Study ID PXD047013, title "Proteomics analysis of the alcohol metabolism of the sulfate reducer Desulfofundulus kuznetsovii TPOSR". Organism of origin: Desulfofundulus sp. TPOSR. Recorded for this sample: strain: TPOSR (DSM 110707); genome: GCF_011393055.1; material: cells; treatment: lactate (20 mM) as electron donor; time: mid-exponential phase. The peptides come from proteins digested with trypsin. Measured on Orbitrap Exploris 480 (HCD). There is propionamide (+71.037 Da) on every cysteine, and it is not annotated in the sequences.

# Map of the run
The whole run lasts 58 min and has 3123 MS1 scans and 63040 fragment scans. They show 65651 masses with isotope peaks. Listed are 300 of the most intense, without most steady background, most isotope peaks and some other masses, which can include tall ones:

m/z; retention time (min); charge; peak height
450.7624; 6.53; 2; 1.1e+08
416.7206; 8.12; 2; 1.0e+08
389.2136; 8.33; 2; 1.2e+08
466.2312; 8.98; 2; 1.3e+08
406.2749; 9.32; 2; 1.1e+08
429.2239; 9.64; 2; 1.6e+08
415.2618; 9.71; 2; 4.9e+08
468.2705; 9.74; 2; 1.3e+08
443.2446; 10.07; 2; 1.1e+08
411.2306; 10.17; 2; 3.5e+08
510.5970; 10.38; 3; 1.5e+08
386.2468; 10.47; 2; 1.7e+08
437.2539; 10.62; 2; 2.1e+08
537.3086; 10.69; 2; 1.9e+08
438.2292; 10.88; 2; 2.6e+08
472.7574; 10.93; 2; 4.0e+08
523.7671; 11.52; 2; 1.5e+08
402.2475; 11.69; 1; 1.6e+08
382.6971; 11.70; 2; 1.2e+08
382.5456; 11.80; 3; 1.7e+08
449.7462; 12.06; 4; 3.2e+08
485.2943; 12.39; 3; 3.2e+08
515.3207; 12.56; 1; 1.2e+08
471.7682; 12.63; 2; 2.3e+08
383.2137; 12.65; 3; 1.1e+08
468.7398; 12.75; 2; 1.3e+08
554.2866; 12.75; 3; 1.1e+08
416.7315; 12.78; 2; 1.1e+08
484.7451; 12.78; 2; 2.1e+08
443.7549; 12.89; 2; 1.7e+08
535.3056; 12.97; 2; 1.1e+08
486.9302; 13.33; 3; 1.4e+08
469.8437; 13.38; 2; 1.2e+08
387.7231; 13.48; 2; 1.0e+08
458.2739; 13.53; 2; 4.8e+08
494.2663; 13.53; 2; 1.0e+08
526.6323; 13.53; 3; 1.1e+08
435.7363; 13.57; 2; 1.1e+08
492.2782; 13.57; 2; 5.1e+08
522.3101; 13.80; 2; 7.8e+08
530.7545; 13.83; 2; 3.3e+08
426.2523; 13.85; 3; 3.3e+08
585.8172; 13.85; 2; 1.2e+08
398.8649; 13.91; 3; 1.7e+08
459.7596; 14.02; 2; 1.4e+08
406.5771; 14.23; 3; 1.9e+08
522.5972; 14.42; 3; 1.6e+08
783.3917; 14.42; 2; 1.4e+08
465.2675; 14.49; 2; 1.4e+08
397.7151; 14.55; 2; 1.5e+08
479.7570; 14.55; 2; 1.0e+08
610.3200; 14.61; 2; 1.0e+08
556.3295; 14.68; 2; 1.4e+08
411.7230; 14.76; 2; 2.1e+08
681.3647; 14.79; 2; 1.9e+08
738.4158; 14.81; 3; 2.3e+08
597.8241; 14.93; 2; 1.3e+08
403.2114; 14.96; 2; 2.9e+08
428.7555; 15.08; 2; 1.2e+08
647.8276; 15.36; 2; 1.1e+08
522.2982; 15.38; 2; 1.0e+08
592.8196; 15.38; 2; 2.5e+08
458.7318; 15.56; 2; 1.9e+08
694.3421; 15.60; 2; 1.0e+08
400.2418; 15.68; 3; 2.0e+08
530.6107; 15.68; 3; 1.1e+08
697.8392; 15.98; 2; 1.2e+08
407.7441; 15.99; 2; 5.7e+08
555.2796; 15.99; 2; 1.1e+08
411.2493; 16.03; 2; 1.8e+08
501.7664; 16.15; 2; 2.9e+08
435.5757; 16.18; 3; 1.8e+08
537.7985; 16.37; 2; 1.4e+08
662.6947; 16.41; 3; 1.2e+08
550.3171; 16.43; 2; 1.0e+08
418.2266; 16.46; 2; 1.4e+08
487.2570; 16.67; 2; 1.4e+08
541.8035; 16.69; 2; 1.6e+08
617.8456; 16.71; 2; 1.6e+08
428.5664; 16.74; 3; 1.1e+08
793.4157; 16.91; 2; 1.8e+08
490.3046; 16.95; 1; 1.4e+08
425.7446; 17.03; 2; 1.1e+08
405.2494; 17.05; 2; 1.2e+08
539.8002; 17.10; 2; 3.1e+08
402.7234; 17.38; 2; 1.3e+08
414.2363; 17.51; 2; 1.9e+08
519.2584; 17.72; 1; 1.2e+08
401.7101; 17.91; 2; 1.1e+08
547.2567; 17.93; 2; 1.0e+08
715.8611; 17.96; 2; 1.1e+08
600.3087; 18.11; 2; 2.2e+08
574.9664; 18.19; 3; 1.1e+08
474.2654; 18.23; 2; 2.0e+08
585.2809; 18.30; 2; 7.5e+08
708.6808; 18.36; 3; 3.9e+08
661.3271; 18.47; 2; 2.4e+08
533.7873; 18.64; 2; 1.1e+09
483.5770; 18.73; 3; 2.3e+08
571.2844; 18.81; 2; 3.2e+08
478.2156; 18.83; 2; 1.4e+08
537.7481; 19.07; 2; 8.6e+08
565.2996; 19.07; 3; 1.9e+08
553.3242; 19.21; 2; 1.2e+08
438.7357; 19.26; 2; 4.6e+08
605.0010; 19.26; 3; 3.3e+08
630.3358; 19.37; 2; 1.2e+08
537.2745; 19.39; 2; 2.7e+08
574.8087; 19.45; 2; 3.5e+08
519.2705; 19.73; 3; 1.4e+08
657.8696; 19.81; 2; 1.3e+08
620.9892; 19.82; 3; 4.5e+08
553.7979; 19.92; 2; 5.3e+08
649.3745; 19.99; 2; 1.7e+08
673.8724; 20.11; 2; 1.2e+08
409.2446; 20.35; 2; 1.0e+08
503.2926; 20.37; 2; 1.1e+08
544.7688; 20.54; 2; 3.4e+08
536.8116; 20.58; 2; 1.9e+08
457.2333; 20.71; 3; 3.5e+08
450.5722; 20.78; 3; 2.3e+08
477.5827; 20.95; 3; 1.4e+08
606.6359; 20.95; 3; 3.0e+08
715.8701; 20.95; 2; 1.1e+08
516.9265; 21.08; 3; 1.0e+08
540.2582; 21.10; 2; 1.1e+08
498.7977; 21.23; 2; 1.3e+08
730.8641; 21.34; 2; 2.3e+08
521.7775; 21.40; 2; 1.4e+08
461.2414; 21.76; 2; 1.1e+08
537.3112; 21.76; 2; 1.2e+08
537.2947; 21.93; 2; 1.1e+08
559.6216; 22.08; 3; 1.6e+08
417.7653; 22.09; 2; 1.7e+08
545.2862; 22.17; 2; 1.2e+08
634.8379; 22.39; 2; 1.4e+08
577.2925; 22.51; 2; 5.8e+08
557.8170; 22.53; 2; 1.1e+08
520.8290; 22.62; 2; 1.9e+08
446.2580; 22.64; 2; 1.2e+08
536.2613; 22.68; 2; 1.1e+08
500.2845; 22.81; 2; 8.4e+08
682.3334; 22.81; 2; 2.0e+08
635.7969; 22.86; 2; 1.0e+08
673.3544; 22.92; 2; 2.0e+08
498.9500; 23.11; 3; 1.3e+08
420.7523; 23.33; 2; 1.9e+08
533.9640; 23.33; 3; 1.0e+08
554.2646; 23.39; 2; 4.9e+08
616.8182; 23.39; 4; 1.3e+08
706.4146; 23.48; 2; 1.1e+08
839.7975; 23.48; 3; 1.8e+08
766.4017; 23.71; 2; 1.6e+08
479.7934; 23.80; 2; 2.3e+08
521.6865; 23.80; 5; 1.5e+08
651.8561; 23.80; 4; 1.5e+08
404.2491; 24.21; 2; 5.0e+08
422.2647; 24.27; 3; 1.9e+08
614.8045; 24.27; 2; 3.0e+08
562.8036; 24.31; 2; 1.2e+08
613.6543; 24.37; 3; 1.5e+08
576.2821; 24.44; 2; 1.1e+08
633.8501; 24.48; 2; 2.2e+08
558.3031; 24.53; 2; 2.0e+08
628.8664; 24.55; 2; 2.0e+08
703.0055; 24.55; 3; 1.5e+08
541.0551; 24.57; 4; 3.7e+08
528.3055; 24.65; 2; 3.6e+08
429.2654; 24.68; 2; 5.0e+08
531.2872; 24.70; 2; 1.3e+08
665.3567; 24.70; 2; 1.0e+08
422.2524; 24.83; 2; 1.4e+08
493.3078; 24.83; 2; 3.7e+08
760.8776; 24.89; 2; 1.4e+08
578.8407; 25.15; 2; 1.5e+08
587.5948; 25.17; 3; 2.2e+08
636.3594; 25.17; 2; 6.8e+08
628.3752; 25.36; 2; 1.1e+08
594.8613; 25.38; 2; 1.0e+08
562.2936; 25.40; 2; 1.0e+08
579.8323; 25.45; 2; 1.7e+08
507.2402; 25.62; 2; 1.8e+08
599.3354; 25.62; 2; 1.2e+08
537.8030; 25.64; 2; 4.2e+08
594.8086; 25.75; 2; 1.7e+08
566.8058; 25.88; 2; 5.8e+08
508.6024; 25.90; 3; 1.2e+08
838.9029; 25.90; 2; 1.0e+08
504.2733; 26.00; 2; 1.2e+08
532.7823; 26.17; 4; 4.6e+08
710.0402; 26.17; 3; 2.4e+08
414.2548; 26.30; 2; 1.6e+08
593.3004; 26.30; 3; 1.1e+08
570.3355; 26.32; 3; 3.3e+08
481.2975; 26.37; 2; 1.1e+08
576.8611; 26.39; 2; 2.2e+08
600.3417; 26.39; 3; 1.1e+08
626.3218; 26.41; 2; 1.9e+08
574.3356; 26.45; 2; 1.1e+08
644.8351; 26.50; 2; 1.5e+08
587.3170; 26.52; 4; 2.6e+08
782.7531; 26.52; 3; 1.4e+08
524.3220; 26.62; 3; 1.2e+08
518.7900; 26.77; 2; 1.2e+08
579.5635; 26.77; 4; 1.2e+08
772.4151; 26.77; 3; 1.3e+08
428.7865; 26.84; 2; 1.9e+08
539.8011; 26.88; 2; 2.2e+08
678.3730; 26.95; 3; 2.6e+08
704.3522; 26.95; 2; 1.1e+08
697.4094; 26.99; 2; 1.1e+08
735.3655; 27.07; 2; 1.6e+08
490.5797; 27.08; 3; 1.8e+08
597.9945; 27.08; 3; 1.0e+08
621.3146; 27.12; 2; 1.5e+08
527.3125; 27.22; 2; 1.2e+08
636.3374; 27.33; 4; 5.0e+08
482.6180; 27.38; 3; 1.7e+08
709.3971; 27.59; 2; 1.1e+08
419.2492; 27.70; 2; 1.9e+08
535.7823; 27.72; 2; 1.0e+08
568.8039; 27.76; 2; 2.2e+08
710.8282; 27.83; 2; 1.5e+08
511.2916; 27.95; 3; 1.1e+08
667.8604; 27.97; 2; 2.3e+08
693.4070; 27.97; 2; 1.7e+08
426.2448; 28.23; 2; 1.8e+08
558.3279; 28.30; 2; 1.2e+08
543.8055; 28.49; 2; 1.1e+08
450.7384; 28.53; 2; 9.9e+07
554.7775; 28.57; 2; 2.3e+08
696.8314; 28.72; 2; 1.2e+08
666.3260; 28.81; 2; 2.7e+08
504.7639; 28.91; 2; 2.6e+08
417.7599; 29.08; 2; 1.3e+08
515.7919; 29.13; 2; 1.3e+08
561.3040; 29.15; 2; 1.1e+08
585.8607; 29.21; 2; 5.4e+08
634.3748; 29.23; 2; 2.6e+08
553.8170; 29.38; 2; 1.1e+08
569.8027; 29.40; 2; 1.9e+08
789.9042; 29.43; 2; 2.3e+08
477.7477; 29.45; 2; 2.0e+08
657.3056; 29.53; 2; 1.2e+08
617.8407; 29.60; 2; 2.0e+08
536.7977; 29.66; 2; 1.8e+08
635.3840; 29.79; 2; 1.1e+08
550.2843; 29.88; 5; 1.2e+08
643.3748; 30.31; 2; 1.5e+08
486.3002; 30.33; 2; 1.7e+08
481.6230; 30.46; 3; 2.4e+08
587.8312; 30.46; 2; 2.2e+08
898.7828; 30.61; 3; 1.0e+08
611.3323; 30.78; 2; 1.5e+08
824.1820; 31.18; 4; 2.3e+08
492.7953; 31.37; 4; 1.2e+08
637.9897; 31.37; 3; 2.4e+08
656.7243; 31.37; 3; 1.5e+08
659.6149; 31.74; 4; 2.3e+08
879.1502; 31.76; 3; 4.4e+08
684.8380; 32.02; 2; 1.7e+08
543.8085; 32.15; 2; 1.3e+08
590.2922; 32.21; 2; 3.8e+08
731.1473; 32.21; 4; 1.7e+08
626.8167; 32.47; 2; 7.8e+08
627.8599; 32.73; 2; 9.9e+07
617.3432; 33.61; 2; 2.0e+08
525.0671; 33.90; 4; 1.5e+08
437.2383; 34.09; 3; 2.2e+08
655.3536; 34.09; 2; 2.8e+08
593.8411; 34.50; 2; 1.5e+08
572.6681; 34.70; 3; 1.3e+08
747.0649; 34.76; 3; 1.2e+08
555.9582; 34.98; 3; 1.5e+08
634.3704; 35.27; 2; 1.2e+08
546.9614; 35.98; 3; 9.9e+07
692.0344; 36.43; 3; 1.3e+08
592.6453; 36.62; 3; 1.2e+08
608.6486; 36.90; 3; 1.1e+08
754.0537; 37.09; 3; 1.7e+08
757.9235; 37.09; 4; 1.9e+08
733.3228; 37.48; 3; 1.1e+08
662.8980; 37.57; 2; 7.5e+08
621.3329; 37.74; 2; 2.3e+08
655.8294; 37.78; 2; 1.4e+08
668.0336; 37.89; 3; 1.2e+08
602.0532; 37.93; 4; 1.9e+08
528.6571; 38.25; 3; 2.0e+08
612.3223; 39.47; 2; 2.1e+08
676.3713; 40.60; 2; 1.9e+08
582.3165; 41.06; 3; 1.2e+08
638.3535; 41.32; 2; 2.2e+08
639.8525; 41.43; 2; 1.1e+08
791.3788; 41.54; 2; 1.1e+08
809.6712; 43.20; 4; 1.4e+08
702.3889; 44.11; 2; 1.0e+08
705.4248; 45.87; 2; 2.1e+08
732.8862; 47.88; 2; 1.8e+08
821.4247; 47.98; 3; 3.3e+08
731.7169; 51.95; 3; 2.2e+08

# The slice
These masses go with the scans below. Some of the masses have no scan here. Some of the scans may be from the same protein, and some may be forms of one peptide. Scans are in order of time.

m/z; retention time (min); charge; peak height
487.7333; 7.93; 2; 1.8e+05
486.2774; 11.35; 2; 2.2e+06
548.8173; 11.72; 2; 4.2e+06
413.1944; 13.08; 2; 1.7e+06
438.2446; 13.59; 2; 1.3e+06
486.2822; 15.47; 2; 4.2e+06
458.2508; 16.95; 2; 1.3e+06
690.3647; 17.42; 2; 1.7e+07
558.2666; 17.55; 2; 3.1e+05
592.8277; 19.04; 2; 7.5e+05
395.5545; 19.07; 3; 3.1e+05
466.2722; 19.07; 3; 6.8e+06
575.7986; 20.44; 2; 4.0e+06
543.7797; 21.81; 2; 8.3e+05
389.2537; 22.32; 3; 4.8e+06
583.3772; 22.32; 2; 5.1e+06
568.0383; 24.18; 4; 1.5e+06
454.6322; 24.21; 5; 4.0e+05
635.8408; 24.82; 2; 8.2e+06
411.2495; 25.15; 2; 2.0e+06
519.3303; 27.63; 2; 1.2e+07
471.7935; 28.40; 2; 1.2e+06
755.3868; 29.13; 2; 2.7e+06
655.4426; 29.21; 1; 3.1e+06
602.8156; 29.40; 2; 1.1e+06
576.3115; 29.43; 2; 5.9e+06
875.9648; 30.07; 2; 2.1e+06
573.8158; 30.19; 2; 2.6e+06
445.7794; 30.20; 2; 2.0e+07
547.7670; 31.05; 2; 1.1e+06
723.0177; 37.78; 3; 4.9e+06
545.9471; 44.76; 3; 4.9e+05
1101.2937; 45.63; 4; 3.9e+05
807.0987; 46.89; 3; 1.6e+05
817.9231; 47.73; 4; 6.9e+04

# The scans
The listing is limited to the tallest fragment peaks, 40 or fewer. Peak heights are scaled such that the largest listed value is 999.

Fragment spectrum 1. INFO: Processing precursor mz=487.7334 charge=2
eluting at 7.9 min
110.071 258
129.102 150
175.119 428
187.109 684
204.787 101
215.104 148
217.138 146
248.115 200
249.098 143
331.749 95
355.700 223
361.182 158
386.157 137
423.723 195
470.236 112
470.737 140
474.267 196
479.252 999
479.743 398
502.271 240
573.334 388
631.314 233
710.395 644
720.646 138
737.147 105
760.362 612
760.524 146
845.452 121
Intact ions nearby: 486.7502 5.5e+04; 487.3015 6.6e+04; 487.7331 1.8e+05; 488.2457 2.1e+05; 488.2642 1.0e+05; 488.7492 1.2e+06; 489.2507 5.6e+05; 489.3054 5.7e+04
Interpretation: DVEEAQQR, near certain
Assignments: 175.119 y1 | 502.271 y4 | 631.314 y5 | 760.362 y6 | 215.104 b2 | 187.109 a2

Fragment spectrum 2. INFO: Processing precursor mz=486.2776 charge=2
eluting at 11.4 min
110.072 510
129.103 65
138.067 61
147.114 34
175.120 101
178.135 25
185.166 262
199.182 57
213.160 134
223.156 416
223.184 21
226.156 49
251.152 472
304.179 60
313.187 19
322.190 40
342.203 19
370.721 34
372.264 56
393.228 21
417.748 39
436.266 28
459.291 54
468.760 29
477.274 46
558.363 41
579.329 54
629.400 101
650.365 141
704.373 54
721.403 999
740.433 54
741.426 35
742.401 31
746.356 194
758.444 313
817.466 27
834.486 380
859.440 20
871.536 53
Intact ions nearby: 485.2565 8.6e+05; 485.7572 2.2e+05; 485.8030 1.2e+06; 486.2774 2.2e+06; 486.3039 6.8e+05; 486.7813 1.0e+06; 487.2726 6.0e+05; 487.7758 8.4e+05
Interpretation: HLAAFKER, near certain
Assignments: 175.120 y1 | 579.329 y4 | 650.365 y5 | 721.403 y6 | 834.486 y7 | 417.748 y7++ | 251.152 b2 | 322.190 b3 | 393.228 b4 | 704.373 y6-NH3 | 817.466 y7-NH3 | 304.179 b3-H2O | 223.156 a2 | 477.274 prec-H2O++ | 110.072 H immonium

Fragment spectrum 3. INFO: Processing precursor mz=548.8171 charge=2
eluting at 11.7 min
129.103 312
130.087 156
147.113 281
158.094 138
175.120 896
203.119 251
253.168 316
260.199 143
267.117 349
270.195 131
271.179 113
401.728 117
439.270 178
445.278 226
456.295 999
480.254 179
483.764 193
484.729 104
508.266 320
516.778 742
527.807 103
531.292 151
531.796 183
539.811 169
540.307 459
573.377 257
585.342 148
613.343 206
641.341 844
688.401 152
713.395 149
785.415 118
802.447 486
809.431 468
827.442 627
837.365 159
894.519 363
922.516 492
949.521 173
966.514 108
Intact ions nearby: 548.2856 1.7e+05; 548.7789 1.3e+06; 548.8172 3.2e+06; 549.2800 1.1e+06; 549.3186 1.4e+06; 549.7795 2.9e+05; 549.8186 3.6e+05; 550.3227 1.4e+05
Interpretation: LRNQEPALR, near certain
Assignments: 175.120 y1 | 456.295 y4 | 585.342 y5 | 713.395 y6 | 827.442 y7 | 270.195 b2 | 641.341 b5 | 809.431 b7 | 922.516 b8 | 158.094 y1-NH3 | 271.179 y2-NH3 | 439.270 y4-NH3 | 966.514 y8-NH3 | 483.764 y8-NH3++ | 253.168 b2-NH3 | 613.343 a5 | 894.519 a8 | 539.811 prec-H2O++ | 540.307 prec-NH3++

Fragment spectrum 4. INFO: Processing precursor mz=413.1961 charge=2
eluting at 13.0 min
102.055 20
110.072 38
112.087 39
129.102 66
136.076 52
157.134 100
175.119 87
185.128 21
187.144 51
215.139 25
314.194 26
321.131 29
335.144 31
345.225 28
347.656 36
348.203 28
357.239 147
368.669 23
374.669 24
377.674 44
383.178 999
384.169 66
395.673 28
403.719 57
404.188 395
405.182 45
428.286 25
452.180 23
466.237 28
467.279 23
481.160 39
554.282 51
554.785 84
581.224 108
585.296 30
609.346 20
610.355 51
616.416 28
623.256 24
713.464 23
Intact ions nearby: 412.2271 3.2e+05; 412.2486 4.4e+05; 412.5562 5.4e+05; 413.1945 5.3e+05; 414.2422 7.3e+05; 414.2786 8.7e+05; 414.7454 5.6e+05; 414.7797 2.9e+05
Interpretation: no reliable match

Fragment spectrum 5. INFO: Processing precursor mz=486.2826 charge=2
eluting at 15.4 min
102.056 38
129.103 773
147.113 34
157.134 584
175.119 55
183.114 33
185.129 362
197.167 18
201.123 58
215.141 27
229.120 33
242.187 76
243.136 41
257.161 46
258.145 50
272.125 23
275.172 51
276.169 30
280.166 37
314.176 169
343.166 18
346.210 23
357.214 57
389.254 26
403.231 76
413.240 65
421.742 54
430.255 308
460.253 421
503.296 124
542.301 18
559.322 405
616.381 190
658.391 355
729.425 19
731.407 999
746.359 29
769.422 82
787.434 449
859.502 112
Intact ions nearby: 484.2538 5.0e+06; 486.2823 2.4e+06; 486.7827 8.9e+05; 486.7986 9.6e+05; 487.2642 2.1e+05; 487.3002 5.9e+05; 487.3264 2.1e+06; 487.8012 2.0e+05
Interpretation: ALEVVGGAQK, near certain
Assignments: 147.113 y1 | 275.172 y2 | 346.210 y3 | 403.231 y4 | 460.253 y5 | 559.322 y6 | 280.166 y6++ | 658.391 y7 | 787.434 y8 | 185.129 b2 | 314.176 b3 | 413.240 b4 | 129.103 y1-H2O | 257.161 y2-H2O | 258.145 y2-NH3 | 542.301 y6-NH3 | 769.422 y8-H2O | 157.134 a2 | 201.123 int(EV-CO) | 215.141 int(LE-CO) | 229.120 int(EV) | 243.136 int(LE) | 102.056 E immonium

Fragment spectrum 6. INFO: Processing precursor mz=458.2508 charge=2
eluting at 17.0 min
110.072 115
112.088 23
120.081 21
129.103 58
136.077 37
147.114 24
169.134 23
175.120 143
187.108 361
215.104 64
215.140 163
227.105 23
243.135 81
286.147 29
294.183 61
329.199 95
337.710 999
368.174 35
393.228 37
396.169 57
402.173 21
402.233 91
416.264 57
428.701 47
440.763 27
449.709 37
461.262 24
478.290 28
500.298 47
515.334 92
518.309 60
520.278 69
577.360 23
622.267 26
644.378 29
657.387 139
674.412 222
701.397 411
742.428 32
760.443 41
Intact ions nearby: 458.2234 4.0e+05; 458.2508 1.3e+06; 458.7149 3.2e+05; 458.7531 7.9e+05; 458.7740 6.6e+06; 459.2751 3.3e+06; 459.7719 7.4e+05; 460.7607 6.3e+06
Interpretation: DVGEVIQR, near certain
Assignments: 175.120 y1 | 416.264 y3 | 515.334 y4 | 644.378 y5 | 701.397 y6 | 215.104 b2 | 187.108 a2 | 112.088 R-NH3 immonium

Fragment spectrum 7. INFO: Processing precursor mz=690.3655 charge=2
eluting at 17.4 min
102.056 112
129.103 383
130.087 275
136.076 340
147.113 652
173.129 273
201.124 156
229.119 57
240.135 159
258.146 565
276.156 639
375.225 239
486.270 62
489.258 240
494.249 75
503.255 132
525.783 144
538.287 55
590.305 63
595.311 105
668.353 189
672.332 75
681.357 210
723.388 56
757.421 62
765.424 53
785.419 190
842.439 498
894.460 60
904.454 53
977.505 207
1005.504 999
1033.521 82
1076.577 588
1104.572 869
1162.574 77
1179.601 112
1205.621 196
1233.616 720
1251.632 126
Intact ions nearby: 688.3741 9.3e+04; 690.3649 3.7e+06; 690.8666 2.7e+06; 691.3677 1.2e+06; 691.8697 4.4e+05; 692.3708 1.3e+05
Interpretation: unidentified

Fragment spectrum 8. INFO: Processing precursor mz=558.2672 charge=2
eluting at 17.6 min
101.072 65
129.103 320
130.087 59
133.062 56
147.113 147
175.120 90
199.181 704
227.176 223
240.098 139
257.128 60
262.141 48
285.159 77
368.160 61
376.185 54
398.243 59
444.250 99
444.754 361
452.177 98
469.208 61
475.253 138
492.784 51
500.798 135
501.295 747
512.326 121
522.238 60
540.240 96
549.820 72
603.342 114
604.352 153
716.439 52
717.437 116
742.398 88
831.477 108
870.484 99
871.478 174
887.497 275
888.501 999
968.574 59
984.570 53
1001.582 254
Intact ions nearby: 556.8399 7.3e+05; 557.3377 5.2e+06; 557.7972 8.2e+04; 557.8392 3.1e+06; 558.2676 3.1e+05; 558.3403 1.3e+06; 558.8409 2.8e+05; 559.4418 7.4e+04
Interpretation: no peptide assigned

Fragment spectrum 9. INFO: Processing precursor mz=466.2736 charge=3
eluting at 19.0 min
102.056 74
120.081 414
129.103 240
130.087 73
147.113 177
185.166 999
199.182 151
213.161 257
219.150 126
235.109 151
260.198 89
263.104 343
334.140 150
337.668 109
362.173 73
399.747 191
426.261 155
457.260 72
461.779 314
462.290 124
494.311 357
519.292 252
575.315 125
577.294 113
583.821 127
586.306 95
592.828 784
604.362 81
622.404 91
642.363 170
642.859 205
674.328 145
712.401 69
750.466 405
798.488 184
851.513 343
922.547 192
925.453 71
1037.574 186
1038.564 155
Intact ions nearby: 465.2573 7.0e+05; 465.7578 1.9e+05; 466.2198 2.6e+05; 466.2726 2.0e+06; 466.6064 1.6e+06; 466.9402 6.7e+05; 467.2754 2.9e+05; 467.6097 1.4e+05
Interpretation: IVFDATGAKPHLK, near certain
Assignments: 147.113 y1 | 260.198 y2 | 494.311 y4 | 622.404 y5 | 750.466 y7 | 851.513 y8 | 426.261 y8++ | 922.547 y9 | 461.779 y9++ | 1037.574 y10 | 519.292 y10++ | 592.828 y11++ | 642.363 y12++ | 213.161 b2 | 129.103 y1-H2O | 130.087 y1-NH3 | 583.821 y11-H2O++ | 185.166 a2 | 235.109 int(FD-CO) | 263.104 int(FD) | 334.140 int(FDA) | 362.173 int(VFD) | 120.081 F immonium | 642.859 y12++ isotope

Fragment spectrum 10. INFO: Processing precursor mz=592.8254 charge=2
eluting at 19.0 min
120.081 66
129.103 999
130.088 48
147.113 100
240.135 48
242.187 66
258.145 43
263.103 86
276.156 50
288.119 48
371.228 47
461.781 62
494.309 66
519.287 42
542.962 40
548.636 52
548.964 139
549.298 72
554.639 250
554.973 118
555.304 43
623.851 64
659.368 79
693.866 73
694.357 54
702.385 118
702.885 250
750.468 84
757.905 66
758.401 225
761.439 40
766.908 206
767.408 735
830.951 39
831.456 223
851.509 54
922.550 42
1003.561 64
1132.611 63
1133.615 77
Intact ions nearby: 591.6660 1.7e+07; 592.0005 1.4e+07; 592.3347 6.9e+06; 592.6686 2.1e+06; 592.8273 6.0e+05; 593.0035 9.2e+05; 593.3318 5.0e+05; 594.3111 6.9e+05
Against scan 9, this peptide measures about 212.16 Da lighter. Recurring here: that scan's y1, y4, y7, y8, y9, y9++ and y10++.
Interpretation: FDATGAKPHLK, very likely
Assignments: 147.113 y1 | 494.309 y4 | 750.468 y7 | 851.509 y8 | 922.550 y9 | 461.781 y9++ | 519.287 y10++ | 263.103 b2 | 129.103 y1-H2O | 130.088 y1-NH3 | 242.187 y2-H2O | 120.081 F immonium

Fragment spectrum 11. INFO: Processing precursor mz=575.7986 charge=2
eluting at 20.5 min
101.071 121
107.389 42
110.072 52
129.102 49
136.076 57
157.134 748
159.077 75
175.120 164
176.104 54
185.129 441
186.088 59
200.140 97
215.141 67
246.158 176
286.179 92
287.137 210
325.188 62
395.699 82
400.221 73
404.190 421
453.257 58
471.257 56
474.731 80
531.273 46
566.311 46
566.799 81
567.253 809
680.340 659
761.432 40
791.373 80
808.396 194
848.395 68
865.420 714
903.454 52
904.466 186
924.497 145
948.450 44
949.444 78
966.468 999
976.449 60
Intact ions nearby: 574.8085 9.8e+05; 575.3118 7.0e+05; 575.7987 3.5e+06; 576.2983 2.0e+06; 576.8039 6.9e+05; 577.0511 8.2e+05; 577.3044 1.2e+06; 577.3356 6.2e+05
Interpretation: ALTGQLYGGDR, near certain
Assignments: 175.120 y1 | 404.190 y4 | 567.253 y5 | 680.340 y6 | 808.396 y7 | 865.420 y8 | 966.468 y9 | 185.129 b2 | 286.179 b3 | 471.257 b5 | 791.373 y7-NH3 | 395.699 y7-H2O++ | 848.395 y8-NH3 | 948.450 y9-H2O | 949.444 y9-NH3 | 474.731 y9-H2O++ | 531.273 y10-H2O++ | 325.188 b4-H2O | 157.134 a2 | 566.799 prec-H2O++ | 159.077 int(TG) | 186.088 int(GQ) | 215.141 int(LT) | 287.137 int(TGQ) | 400.221 int(LTGQ) | 101.071 Q immonium | 136.076 Y immonium

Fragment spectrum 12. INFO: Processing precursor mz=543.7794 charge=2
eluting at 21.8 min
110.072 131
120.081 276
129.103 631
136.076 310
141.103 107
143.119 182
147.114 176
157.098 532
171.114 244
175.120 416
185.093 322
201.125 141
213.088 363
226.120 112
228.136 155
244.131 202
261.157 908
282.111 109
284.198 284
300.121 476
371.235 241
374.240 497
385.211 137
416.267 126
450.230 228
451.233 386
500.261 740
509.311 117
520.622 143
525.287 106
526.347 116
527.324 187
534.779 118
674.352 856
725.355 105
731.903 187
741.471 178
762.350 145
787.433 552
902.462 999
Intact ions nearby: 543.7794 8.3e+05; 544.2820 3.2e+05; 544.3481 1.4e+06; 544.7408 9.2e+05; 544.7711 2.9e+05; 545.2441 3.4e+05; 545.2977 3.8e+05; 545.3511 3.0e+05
Interpretation: SPDLEEQLR, near certain
Assignments: 175.120 y1 | 416.267 y3 | 674.352 y5 | 787.433 y6 | 902.462 y7 | 500.261 y8++ | 185.093 b2 | 300.121 b3 | 385.211 y6-H2O++ | 282.111 b3-H2O | 157.098 a2 | 213.088 int(PD)

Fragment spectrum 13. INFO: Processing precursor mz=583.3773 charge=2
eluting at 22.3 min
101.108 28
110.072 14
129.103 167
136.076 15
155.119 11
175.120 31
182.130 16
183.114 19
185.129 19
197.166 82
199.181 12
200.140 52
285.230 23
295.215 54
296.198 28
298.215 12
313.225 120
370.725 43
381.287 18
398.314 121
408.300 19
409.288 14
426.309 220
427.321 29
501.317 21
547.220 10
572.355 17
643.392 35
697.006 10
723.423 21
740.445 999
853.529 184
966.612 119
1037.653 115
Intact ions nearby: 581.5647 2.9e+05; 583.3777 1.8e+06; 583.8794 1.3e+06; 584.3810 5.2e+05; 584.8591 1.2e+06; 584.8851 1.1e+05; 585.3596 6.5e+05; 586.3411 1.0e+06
Interpretation: KAIIPAAGLGVR, near certain
Assignments: 175.120 y1 | 501.317 y5 | 572.355 y6 | 643.392 y7 | 740.445 y8 | 370.725 y8++ | 853.529 y9 | 966.612 y10 | 1037.653 y11 | 200.140 b2 | 313.225 b3 | 426.309 b4 | 723.423 y8-NH3 | 182.130 b2-H2O | 183.114 b2-NH3 | 295.215 b3-H2O | 296.198 b3-NH3 | 408.300 b4-H2O | 101.108 a1 | 285.230 a3 | 398.314 a4 | 185.129 int(AI) | 298.215 int(AII)

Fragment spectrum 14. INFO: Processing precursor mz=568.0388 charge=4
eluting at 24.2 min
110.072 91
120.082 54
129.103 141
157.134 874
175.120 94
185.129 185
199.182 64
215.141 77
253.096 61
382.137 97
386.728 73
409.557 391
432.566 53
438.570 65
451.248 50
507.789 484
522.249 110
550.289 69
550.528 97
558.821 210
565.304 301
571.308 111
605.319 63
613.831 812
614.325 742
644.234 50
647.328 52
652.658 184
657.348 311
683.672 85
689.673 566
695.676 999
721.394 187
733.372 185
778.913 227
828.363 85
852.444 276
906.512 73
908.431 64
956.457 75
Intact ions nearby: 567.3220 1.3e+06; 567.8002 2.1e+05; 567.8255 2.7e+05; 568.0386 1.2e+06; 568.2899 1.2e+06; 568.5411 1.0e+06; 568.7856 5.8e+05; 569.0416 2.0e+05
Interpretation: AIEDHFDKSPDLEEQLRAR, near certain
Assignments: 175.120 y1 | 215.141 y5+++ | 386.728 y6++ | 451.248 y7++ | 507.789 y8++ | 565.304 y9++ | 613.831 y10++ | 409.557 y10+++ | 657.348 y11++ | 438.570 y11+++ | 721.394 y12++ | 778.913 y13++ | 852.444 y14++ | 614.325 y15+++ | 652.658 y16+++ | 695.676 y17+++ | 733.372 y18+++ | 185.129 b2 | 828.363 b7 | 956.457 b8 | 522.249 b9++ | 605.319 y10-NH3++ | 157.134 a2 | 253.096 int(DH) | 382.137 int(EDH) | 110.072 H immonium | 120.082 F immonium

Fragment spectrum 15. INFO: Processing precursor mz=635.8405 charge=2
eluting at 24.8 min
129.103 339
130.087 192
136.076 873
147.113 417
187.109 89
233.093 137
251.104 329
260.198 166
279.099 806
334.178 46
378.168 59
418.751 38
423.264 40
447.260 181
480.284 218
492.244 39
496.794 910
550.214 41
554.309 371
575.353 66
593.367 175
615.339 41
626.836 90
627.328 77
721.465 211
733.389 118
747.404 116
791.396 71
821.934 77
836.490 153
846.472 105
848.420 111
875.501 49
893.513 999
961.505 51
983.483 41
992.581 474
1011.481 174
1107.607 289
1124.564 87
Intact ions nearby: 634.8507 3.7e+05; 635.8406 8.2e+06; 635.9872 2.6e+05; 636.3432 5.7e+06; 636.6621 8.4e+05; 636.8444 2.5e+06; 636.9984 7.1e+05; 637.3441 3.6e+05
Interpretation: YDVGDKLGYLK, near certain
Assignments: 147.113 y1 | 260.198 y2 | 423.264 y3 | 480.284 y4 | 593.367 y5 | 721.465 y6 | 836.490 y7 | 418.751 y7++ | 893.513 y8 | 447.260 y8++ | 992.581 y9 | 496.794 y9++ | 1107.607 y10 | 554.309 y10++ | 279.099 b2 | 378.168 b3 | 550.214 b5 | 791.396 b7 | 848.420 b8 | 1011.481 b9 | 1124.564 b10 | 129.103 y1-H2O | 130.087 y1-NH3 | 875.501 y8-H2O | 251.104 a2 | 983.483 a9 | 626.836 prec-H2O++ | 627.328 prec-NH3++ | 334.178 int(LGY) | 136.076 Y immonium

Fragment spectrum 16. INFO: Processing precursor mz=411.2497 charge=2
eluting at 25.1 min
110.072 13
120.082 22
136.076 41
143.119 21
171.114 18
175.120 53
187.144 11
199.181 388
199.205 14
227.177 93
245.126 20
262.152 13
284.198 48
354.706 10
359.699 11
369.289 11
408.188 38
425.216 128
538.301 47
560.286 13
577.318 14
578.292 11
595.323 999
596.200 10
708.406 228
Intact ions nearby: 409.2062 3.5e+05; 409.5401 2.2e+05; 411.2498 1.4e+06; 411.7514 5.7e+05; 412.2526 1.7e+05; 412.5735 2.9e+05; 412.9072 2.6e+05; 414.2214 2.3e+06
Interpretation: LLGIYSR, near certain
Assignments: 175.120 y1 | 262.152 y2 | 425.216 y3 | 538.301 y4 | 595.323 y5 | 708.406 y6 | 354.706 y6++ | 227.177 b2 | 284.198 b3 | 245.126 y2-NH3 | 408.188 y3-NH3 | 577.318 y5-H2O | 578.292 y5-NH3 | 199.181 a2 | 143.119 int(LG-CO) | 171.114 int(LG) | 136.076 Y immonium

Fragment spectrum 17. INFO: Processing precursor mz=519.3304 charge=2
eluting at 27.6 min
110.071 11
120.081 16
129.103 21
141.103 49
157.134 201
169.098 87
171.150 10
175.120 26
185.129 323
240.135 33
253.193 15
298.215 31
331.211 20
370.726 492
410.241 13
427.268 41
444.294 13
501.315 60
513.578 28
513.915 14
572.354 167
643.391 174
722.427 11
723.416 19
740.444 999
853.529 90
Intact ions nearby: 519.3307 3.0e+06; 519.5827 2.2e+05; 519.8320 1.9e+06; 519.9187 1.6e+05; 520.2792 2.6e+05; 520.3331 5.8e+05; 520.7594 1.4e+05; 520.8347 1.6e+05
Relative to scan 13, the neutral mass is about 128.09 Da lighter. Recurring here: that scan's y1, y5, y6, y7, y8, y8++ and y9. Shifted by that mass: that scan's b3 to 185.129 (b2 here), b4 to 298.215 (b3 here).
Interpretation: AIIPAAGLGVR, near certain
Assignments: 175.120 y1 | 331.211 y3 | 444.294 y4 | 501.315 y5 | 572.354 y6 | 643.391 y7 | 740.444 y8 | 370.726 y8++ | 853.529 y9 | 427.268 y9++ | 185.129 b2 | 298.215 b3 | 723.416 y8-NH3 | 157.134 a2 | 141.103 int(PA-CO) | 169.098 int(PA) | 240.135 int(PAA) | 410.241 int(PAAGL)

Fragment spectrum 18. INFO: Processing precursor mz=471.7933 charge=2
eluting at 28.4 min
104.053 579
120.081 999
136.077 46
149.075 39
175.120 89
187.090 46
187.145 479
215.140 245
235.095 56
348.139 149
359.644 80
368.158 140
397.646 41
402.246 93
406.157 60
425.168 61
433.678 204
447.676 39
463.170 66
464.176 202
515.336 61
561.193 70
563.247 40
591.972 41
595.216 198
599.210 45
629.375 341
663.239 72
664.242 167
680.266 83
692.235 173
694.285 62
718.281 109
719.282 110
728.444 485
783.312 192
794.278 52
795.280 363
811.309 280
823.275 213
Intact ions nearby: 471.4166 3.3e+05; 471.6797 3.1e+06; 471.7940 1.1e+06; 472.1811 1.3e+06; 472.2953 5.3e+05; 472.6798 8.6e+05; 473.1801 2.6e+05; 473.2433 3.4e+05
Interpretation: TLVNILNR, near certain
Assignments: 175.120 y1 | 402.246 y3 | 515.336 y4 | 629.375 y5 | 728.444 y6 | 215.140 b2 | 187.145 a2

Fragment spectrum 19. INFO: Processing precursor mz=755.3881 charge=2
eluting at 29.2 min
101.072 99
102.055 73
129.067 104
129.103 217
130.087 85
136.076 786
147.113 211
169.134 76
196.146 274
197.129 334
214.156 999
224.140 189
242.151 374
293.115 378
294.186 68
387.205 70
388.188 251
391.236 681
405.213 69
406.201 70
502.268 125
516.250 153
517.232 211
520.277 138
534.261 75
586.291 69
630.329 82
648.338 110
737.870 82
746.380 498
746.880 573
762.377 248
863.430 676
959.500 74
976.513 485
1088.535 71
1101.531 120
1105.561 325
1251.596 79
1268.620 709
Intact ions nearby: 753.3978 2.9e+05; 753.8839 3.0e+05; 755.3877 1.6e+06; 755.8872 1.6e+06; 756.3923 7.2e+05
Interpretation: QIYELTNQEPFK, near certain
Assignments: 147.113 y1 | 294.186 y2 | 391.236 y3 | 520.277 y4 | 648.338 y5 | 762.377 y6 | 863.430 y7 | 976.513 y8 | 1105.561 y9 | 1268.620 y10 | 242.151 b2 | 405.213 b3 | 534.261 b4 | 129.103 y1-H2O | 130.087 y1-NH3 | 502.268 y4-H2O | 630.329 y5-H2O | 959.500 y8-NH3 | 1088.535 y9-NH3 | 1251.596 y10-NH3 | 224.140 b2-H2O | 387.205 b3-H2O | 388.188 b3-NH3 | 516.250 b4-H2O | 517.232 b4-NH3 | 1101.531 b9-H2O | 101.072 a1 | 214.156 a2 | 746.380 prec-H2O++ | 746.880 prec-NH3++ | 293.115 int(YE) | 406.201 int(IYE) | 102.055 E immonium | 136.076 Y immonium

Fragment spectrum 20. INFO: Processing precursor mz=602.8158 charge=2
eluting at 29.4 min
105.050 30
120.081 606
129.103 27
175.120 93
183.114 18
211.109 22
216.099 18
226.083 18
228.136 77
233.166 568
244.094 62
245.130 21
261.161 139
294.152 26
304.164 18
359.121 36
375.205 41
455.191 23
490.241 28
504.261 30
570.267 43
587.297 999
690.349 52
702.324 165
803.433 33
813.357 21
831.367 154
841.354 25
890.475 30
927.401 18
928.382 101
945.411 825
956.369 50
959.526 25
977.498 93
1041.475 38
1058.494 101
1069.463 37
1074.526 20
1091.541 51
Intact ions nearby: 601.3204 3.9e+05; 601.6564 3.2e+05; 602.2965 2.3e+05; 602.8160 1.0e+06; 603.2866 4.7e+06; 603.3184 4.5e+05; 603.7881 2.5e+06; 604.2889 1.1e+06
Interpretation: INSSLWEEVK, very likely
Assignments: 690.349 y5 | 803.433 y6 | 977.498 y8 | 1091.541 y9 | 228.136 b2 | 129.103 y1-H2O | 211.109 b2-NH3
Likely co-fragmented peptide: FLNEDPWER, charge 2, m/z 603.29; its peaks: 175.120 y1 | 261.161 b2 | 304.164 y2 | 375.205 b3 | 490.241 y3 | 587.297 y4 | 702.324 y5 | 831.367 y6 | 945.411 y7 | 1058.494 y8

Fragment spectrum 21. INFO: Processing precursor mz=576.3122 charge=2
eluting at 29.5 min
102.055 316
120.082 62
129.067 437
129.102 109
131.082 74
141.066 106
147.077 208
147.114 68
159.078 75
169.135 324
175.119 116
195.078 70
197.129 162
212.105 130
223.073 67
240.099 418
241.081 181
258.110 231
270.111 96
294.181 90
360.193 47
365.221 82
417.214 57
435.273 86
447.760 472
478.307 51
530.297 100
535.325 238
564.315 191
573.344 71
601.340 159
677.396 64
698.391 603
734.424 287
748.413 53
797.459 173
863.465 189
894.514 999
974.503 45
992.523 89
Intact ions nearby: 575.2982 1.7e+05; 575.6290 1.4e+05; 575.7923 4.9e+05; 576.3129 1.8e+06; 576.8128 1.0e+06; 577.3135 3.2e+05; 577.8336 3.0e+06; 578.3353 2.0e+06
Interpretation: EQPVYGLAFK, near certain
Assignments: 147.114 y1 | 294.181 y2 | 365.221 y3 | 478.307 y4 | 535.325 y5 | 698.391 y6 | 797.459 y7 | 894.514 y8 | 447.760 y8++ | 258.110 b2 | 129.102 y1-H2O | 240.099 b2-H2O | 241.081 b2-NH3 | 102.055 a1 | 169.135 int(PV-CO) | 197.129 int(PV) | 360.193 int(PVY) | 417.214 int(PVYG) | 530.297 int(PVYGL) | 601.340 int(PVYGLA) | 120.082 F immonium

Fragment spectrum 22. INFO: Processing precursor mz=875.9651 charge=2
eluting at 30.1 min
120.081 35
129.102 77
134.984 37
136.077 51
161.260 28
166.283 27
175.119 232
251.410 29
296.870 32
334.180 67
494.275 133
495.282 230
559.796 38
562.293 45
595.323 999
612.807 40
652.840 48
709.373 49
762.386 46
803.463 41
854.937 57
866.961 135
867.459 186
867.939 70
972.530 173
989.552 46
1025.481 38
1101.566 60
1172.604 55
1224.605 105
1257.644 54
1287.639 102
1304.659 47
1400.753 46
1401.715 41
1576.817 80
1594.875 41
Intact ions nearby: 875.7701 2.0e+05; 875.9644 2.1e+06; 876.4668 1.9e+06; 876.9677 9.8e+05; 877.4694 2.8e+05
Interpretation: YGILDAEPIREGVYR, near certain
Assignments: 175.119 y1 | 494.275 y4 | 989.552 y8 | 495.282 y8++ | 559.796 y9++ | 595.323 y10++ | 1304.659 y11 | 652.840 y11++ | 709.373 y12++ | 334.180 b3 | 562.293 b5 | 1257.644 b11 | 1576.817 b14 | 762.386 y6-NH3 | 972.530 y8-NH3 | 1101.566 y9-NH3 | 1172.604 y10-NH3 | 1287.639 y11-NH3 | 866.961 prec-H2O++ | 867.459 prec-NH3++ | 136.077 Y immonium

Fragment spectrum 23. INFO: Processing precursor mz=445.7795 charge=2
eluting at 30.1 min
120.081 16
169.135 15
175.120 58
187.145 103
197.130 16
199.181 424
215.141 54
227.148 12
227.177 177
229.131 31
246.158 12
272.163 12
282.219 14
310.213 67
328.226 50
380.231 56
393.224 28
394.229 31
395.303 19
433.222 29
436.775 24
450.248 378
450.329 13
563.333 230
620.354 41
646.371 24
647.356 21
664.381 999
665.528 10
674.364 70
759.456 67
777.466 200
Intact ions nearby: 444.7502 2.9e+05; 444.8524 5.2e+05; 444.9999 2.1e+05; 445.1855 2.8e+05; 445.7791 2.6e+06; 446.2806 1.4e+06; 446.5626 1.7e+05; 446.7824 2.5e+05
Interpretation: ILTIGFAR, near certain
Assignments: 175.120 y1 | 246.158 y2 | 393.224 y3 | 450.248 y4 | 563.333 y5 | 664.381 y6 | 777.466 y7 | 227.177 b2 | 328.226 b3 | 229.131 y2-NH3 | 433.222 y4-NH3 | 646.371 y6-H2O | 647.356 y6-NH3 | 759.456 y7-H2O | 380.231 y7-H2O++ | 310.213 b3-H2O | 199.181 a2 | 436.775 prec-H2O++ | 187.145 int(LT-CO) | 197.130 int(LT-H2O) | 215.141 int(LT) | 272.163 int(TIG) | 120.081 F immonium

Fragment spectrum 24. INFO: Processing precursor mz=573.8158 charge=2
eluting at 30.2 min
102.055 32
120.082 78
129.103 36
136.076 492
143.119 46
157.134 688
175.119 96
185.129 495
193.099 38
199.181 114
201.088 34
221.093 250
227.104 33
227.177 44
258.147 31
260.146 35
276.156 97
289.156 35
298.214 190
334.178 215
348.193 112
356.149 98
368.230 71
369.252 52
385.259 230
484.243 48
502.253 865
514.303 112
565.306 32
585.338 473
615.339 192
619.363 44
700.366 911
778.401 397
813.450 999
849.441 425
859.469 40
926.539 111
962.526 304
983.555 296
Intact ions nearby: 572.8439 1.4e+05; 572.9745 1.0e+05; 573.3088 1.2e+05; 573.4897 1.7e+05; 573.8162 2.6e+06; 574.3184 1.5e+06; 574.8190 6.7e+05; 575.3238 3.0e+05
Relative to scan 22, the neutral mass is about 604.30 Da lighter. Shared peaks include that scan's b3 and y1. Moved by the same mass: that scan's y8 to 385.259 (y3 here), y11 to 700.366 (y6 here).
Interpretation: YGILDAEPIR, near certain
Assignments: 175.119 y1 | 385.259 y3 | 514.303 y4 | 585.338 y5 | 700.366 y6 | 813.450 y7 | 926.539 y8 | 983.555 y9 | 221.093 b2 | 334.178 b3 | 368.230 y3-NH3 | 193.099 a2 | 565.306 prec-NH3++ | 199.181 int(IL-CO) | 201.088 int(AE) | 227.104 int(EP) | 227.177 int(IL) | 102.055 E immonium | 136.076 Y immonium
Likely co-fragmented peptide: AILAYLPEEK, charge 2, m/z 573.83; its peaks: 185.129 b2 | 276.156 y2 | 298.214 b3 | 369.252 b4 | 502.253 y4 | 615.339 y5 | 778.401 y6 | 849.441 y7 | 962.526 y8

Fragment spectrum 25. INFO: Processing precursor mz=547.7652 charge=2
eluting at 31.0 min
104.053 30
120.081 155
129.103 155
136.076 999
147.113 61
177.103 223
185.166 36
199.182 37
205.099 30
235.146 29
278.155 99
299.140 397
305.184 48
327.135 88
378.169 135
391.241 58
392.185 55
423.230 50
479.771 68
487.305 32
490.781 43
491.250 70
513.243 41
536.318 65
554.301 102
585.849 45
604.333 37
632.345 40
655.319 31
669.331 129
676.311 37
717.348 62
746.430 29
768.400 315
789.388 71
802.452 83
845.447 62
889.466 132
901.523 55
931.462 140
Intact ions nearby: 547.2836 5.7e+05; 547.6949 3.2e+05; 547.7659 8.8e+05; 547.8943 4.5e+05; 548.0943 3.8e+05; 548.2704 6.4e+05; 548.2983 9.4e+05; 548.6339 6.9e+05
Interpretation: YYVDYLMK, very likely
Assignments: 147.113 y1 | 278.155 y2 | 391.241 y3 | 554.301 y4 | 669.331 y5 | 768.400 y6 | 931.462 y7 | 327.135 b2 | 129.103 y1-H2O | 299.140 a2 | 378.169 int(YVD) | 392.185 int(DYL) | 491.250 int(VDYL) | 104.053 M immonium | 136.076 Y immonium
Likely co-fragmented peptide: RPDGSYIKFDENAAVIIKDDKSPR, charge 5, m/z 547.69; its peaks: 513.243 b5 | 676.311 b6 | 789.388 b7 | 845.447 y7

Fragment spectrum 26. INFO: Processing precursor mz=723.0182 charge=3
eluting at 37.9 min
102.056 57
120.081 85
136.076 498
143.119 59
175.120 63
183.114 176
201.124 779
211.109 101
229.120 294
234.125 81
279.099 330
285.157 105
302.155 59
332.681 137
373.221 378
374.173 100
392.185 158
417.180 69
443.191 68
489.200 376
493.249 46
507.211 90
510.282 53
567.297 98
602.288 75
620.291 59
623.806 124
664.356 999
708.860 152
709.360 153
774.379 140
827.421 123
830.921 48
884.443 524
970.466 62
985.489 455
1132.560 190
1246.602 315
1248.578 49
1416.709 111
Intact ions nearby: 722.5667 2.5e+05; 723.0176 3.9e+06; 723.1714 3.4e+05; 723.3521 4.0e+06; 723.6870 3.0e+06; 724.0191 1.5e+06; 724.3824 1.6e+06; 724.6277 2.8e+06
Interpretation: EVYDLMGINFTGYPGHPTR, near certain
Assignments: 175.120 y1 | 373.221 y3 | 510.282 y4 | 664.356 y6 | 332.681 y6++ | 827.421 y7 | 884.443 y8 | 985.489 y9 | 493.249 y9++ | 1132.560 y10 | 1246.602 y11 | 623.806 y11++ | 1416.709 y13 | 708.860 y13++ | 774.379 y14++ | 830.921 y15++ | 229.120 b2 | 392.185 b3 | 507.211 b4 | 620.291 b5 | 211.109 b2-H2O | 374.173 b3-H2O | 489.200 b4-H2O | 602.288 b5-H2O | 102.056 a1 | 201.124 a2 | 279.099 int(YD) | 285.157 int(GIN) | 302.155 int(LMG) | 417.180 int(DLMG) | 120.081 F immonium | 136.076 Y immonium | 709.360 y13++ isotope

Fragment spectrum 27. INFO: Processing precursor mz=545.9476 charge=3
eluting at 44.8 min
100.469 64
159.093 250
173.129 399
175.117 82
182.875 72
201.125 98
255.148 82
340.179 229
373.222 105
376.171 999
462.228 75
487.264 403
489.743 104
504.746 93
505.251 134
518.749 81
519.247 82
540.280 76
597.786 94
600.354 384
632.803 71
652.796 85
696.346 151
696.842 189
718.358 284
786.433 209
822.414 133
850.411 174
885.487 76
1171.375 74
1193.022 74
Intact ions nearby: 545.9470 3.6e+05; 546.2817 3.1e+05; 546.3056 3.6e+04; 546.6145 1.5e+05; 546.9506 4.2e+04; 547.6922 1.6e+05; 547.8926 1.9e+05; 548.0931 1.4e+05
Interpretation: SLLQGVDVWLNTPR + a calcium ion in place of two protons (+37.947 Da) (site open), very likely
Assignments: 175.117 y1 | 373.222 y3 | 487.264 y4 | 600.354 y5 | 786.433 y6 | 885.487 y7 | 597.786 y10++ | 718.358 y12++ | 201.125 b2 | 850.411 b8 | 255.148 y2-NH3 | 173.129 a2 | 822.414 a8 | 540.280 prec-NH3+++ | 159.093 W immonium

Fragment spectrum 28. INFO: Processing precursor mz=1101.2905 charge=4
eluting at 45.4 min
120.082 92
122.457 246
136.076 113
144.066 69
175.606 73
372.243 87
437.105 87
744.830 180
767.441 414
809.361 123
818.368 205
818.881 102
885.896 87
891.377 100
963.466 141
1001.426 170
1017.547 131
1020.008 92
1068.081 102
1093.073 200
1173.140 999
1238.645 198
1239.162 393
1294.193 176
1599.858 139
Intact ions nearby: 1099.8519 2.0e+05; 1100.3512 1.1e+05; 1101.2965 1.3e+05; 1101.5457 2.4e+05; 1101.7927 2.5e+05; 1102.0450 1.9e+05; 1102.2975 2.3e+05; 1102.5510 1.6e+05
Interpretation: EGWQEAHYPYLNFYQMPITPVTHPDGSTLYVPVELPGR, toss-up
Assignments: 767.441 y7 | 1599.858 y15 | 1017.547 y19++ | 1068.081 y20++ | 1173.140 y22++ | 1238.645 y23++ | 1001.426 b8 | 744.830 b12++ | 818.368 b13++ | 1294.193 y24-NH3++ | 809.361 b13-H2O++ | 891.377 b14-NH3++ | 120.082 F immonium | 136.076 Y immonium

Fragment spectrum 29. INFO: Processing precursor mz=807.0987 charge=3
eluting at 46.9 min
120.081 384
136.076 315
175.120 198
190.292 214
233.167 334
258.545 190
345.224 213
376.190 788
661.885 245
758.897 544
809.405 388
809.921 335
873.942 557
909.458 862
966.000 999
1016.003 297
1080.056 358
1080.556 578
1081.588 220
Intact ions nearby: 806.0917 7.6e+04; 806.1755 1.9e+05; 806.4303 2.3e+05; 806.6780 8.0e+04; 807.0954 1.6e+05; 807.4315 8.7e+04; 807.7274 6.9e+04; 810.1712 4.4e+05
Interpretation: IFDILAETPPGAGGEIQLTDALR and a sodium ion in place of a proton (+21.982 Da), position not fixed by the fragments, toss-up
Assignments: 175.120 y1 | 1080.556 y9 | 758.897 y15++ | 809.405 y16++ | 873.942 y17++ | 909.458 y18++ | 966.000 y19++ | 1080.056 y21++ | 376.190 b3 | 233.167 a2 | 120.081 F immonium

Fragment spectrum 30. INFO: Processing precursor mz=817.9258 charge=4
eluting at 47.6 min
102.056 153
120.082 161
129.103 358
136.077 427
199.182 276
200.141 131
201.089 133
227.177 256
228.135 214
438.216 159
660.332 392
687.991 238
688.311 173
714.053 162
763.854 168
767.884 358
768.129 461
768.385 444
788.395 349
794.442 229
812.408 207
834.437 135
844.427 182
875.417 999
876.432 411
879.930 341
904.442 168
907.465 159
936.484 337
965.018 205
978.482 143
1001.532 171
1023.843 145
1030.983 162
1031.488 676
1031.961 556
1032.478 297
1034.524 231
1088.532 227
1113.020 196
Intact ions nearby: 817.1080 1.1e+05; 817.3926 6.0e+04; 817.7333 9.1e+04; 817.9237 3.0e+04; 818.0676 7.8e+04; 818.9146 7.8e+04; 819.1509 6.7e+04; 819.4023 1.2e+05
Interpretation: INSSLWEEVKHNPVCFLLNVSQDQLER, very likely
Assignments: 660.332 y5 | 788.395 y6 | 875.417 y7 | 438.216 y7++ | 1088.532 y9 | 228.135 b2 | 767.884 b13++ | 904.442 b15++ | 1034.524 b17++ | 907.465 y15-H2O++ | 200.141 a2 | 102.056 E immonium | 120.082 F immonium | 768.385 b13++ isotope

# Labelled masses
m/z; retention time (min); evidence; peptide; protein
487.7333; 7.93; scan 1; DVEEAQQR; fliG
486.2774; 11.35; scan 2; HLAAFKER; Maltodextrin phosphorylase (A0A1M6AL29)
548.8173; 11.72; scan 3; LRNQEPALR; Maltodextrin phosphorylase (A0A1M6AL29)
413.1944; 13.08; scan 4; unknown; -
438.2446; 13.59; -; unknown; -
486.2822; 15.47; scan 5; ALEVVGGAQK; Acetaldehyde dehydrogenase (A0A6N7IST6)
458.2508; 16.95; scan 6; DVGEVIQR; hrcA
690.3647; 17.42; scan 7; unknown; -
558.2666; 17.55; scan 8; unknown; -
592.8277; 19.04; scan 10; FDATGAKPHLK; Acetaldehyde dehydrogenase (A0A6N7IST6)
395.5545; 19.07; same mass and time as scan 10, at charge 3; FDATGAKPHLK; Acetaldehyde dehydrogenase (A0A6N7IST6)
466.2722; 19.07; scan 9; IVFDATGAKPHLK; Acetaldehyde dehydrogenase (A0A6N7IST6)
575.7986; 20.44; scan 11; ALTGQLYGGDR; Maltodextrin phosphorylase (A0A1M6AL29)
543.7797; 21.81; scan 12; SPDLEEQLR; UTP--glucose-1-phosphate uridylyltransferase (A0A1M6I1H1)
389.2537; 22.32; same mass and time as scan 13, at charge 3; KAIIPAAGLGVR; UTP--glucose-1-phosphate uridylyltransferase (A0A1M6I1H1)
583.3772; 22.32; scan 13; KAIIPAAGLGVR; UTP--glucose-1-phosphate uridylyltransferase (A0A1M6I1H1)
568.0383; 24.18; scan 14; AIEDHFDKSPDLEEQLRAR; UTP--glucose-1-phosphate uridylyltransferase (A0A1M6I1H1)
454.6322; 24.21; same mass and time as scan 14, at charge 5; AIEDHFDKSPDLEEQLRAR; UTP--glucose-1-phosphate uridylyltransferase (A0A1M6I1H1)
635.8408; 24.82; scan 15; YDVGDKLGYLK; a variant or close relative of UTP--glucose-1-phosphate uridylyltransferase (A0A1M6I1H1)
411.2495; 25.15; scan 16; LLGIYSR; Acetaldehyde dehydrogenase (A0A6N7IST6)
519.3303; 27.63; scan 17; AIIPAAGLGVR; UTP--glucose-1-phosphate uridylyltransferase (A0A1M6I1H1)
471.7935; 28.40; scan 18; TLVNILNR; fliG
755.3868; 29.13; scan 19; QIYELTNQEPFK; Maltodextrin phosphorylase (A0A1M6AL29)
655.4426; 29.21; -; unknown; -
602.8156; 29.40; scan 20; INSSLWEEVK; Maltodextrin phosphorylase (A0A1M6AL29)
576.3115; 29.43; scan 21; EQPVYGLAFK; UTP--glucose-1-phosphate uridylyltransferase (A0A1M6I1H1)
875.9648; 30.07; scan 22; YGILDAEPIREGVYR; UTP--glucose-1-phosphate uridylyltransferase (A0A1M6I1H1)
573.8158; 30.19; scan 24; YGILDAEPIR; UTP--glucose-1-phosphate uridylyltransferase (A0A1M6I1H1)
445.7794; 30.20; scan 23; ILTIGFAR; Maltodextrin phosphorylase (A0A1M6AL29)
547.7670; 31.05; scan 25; YYVDYLMK; hrcA
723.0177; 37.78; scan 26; EVYDLMGINFTGYPGHPTR; NADH-quinone oxidoreductase subunit C (A0A1M6KVJ9)
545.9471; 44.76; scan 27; SLLQGVDVWLNTPR with a calcium ion in place of two protons (+37.947 Da); the site is not settled; Maltodextrin phosphorylase (A0A1M6AL29)
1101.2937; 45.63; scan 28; EGWQEAHYPYLNFYQMPITPVTHPDGSTLYVPVELPGR (uncertain); Maltodextrin phosphorylase (A0A1M6AL29), if the peptide is right
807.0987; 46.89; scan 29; IFDILAETPPGAGGEIQLTDALR with a sodium ion in place of a proton (+21.982 Da); the site is not settled (only a guess); UTP--glucose-1-phosphate uridylyltransferase (A0A1M6I1H1), if the peptide is right
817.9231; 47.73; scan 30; INSSLWEEVKHNPVCFLLNVSQDQLER; Maltodextrin phosphorylase (A0A1M6AL29)

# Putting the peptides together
- Scans 1 and 18: 2 peptides of Flagellar motor switch protein FliG (fliG, A0A6N7INC1, Desulfofundulus thermobenzoicus). These scans cover residues 198-205 and 300-307 of its 333 residues.
- Scans 2, 3, 11, 19, 20, 23, 27 and 30: 8 peptides of Maltodextrin phosphorylase (SAMN02745219_00188, A0A1M6AL29, Desulfofundulus thermosubterraneus). These scans cover residues 42-68, 234-244, 474-482, 494-501, 551-562, 578-591 and 724-731 of its 867 residues. Scan 28 may belong here too.
- Scans 5, 9, 10 and 16: 4 peptides of Acetaldehyde dehydrogenase (GFC01_10180, A0A6N7IST6, Desulfofundulus thermobenzoicus). These scans cover residues 69-81, 175-184 and 285-291 of its 298 residues.
- Scans 6 and 25: 2 peptides of Heat-inducible transcription repressor HrcA (hrcA, A0A6N7INT6, Desulfofundulus thermobenzoicus). These scans cover residues 74-81 and 103-110 of its 348 residues.
- Scans 12, 13, 14, 15, 17, 21, 22 and 24: 8 peptides of UTP--glucose-1-phosphate uridylyltransferase (SAMN02745219_02181, A0A1M6I1H1, Desulfofundulus thermosubterraneus) or of its close relatives. Scan 29 may belong here too.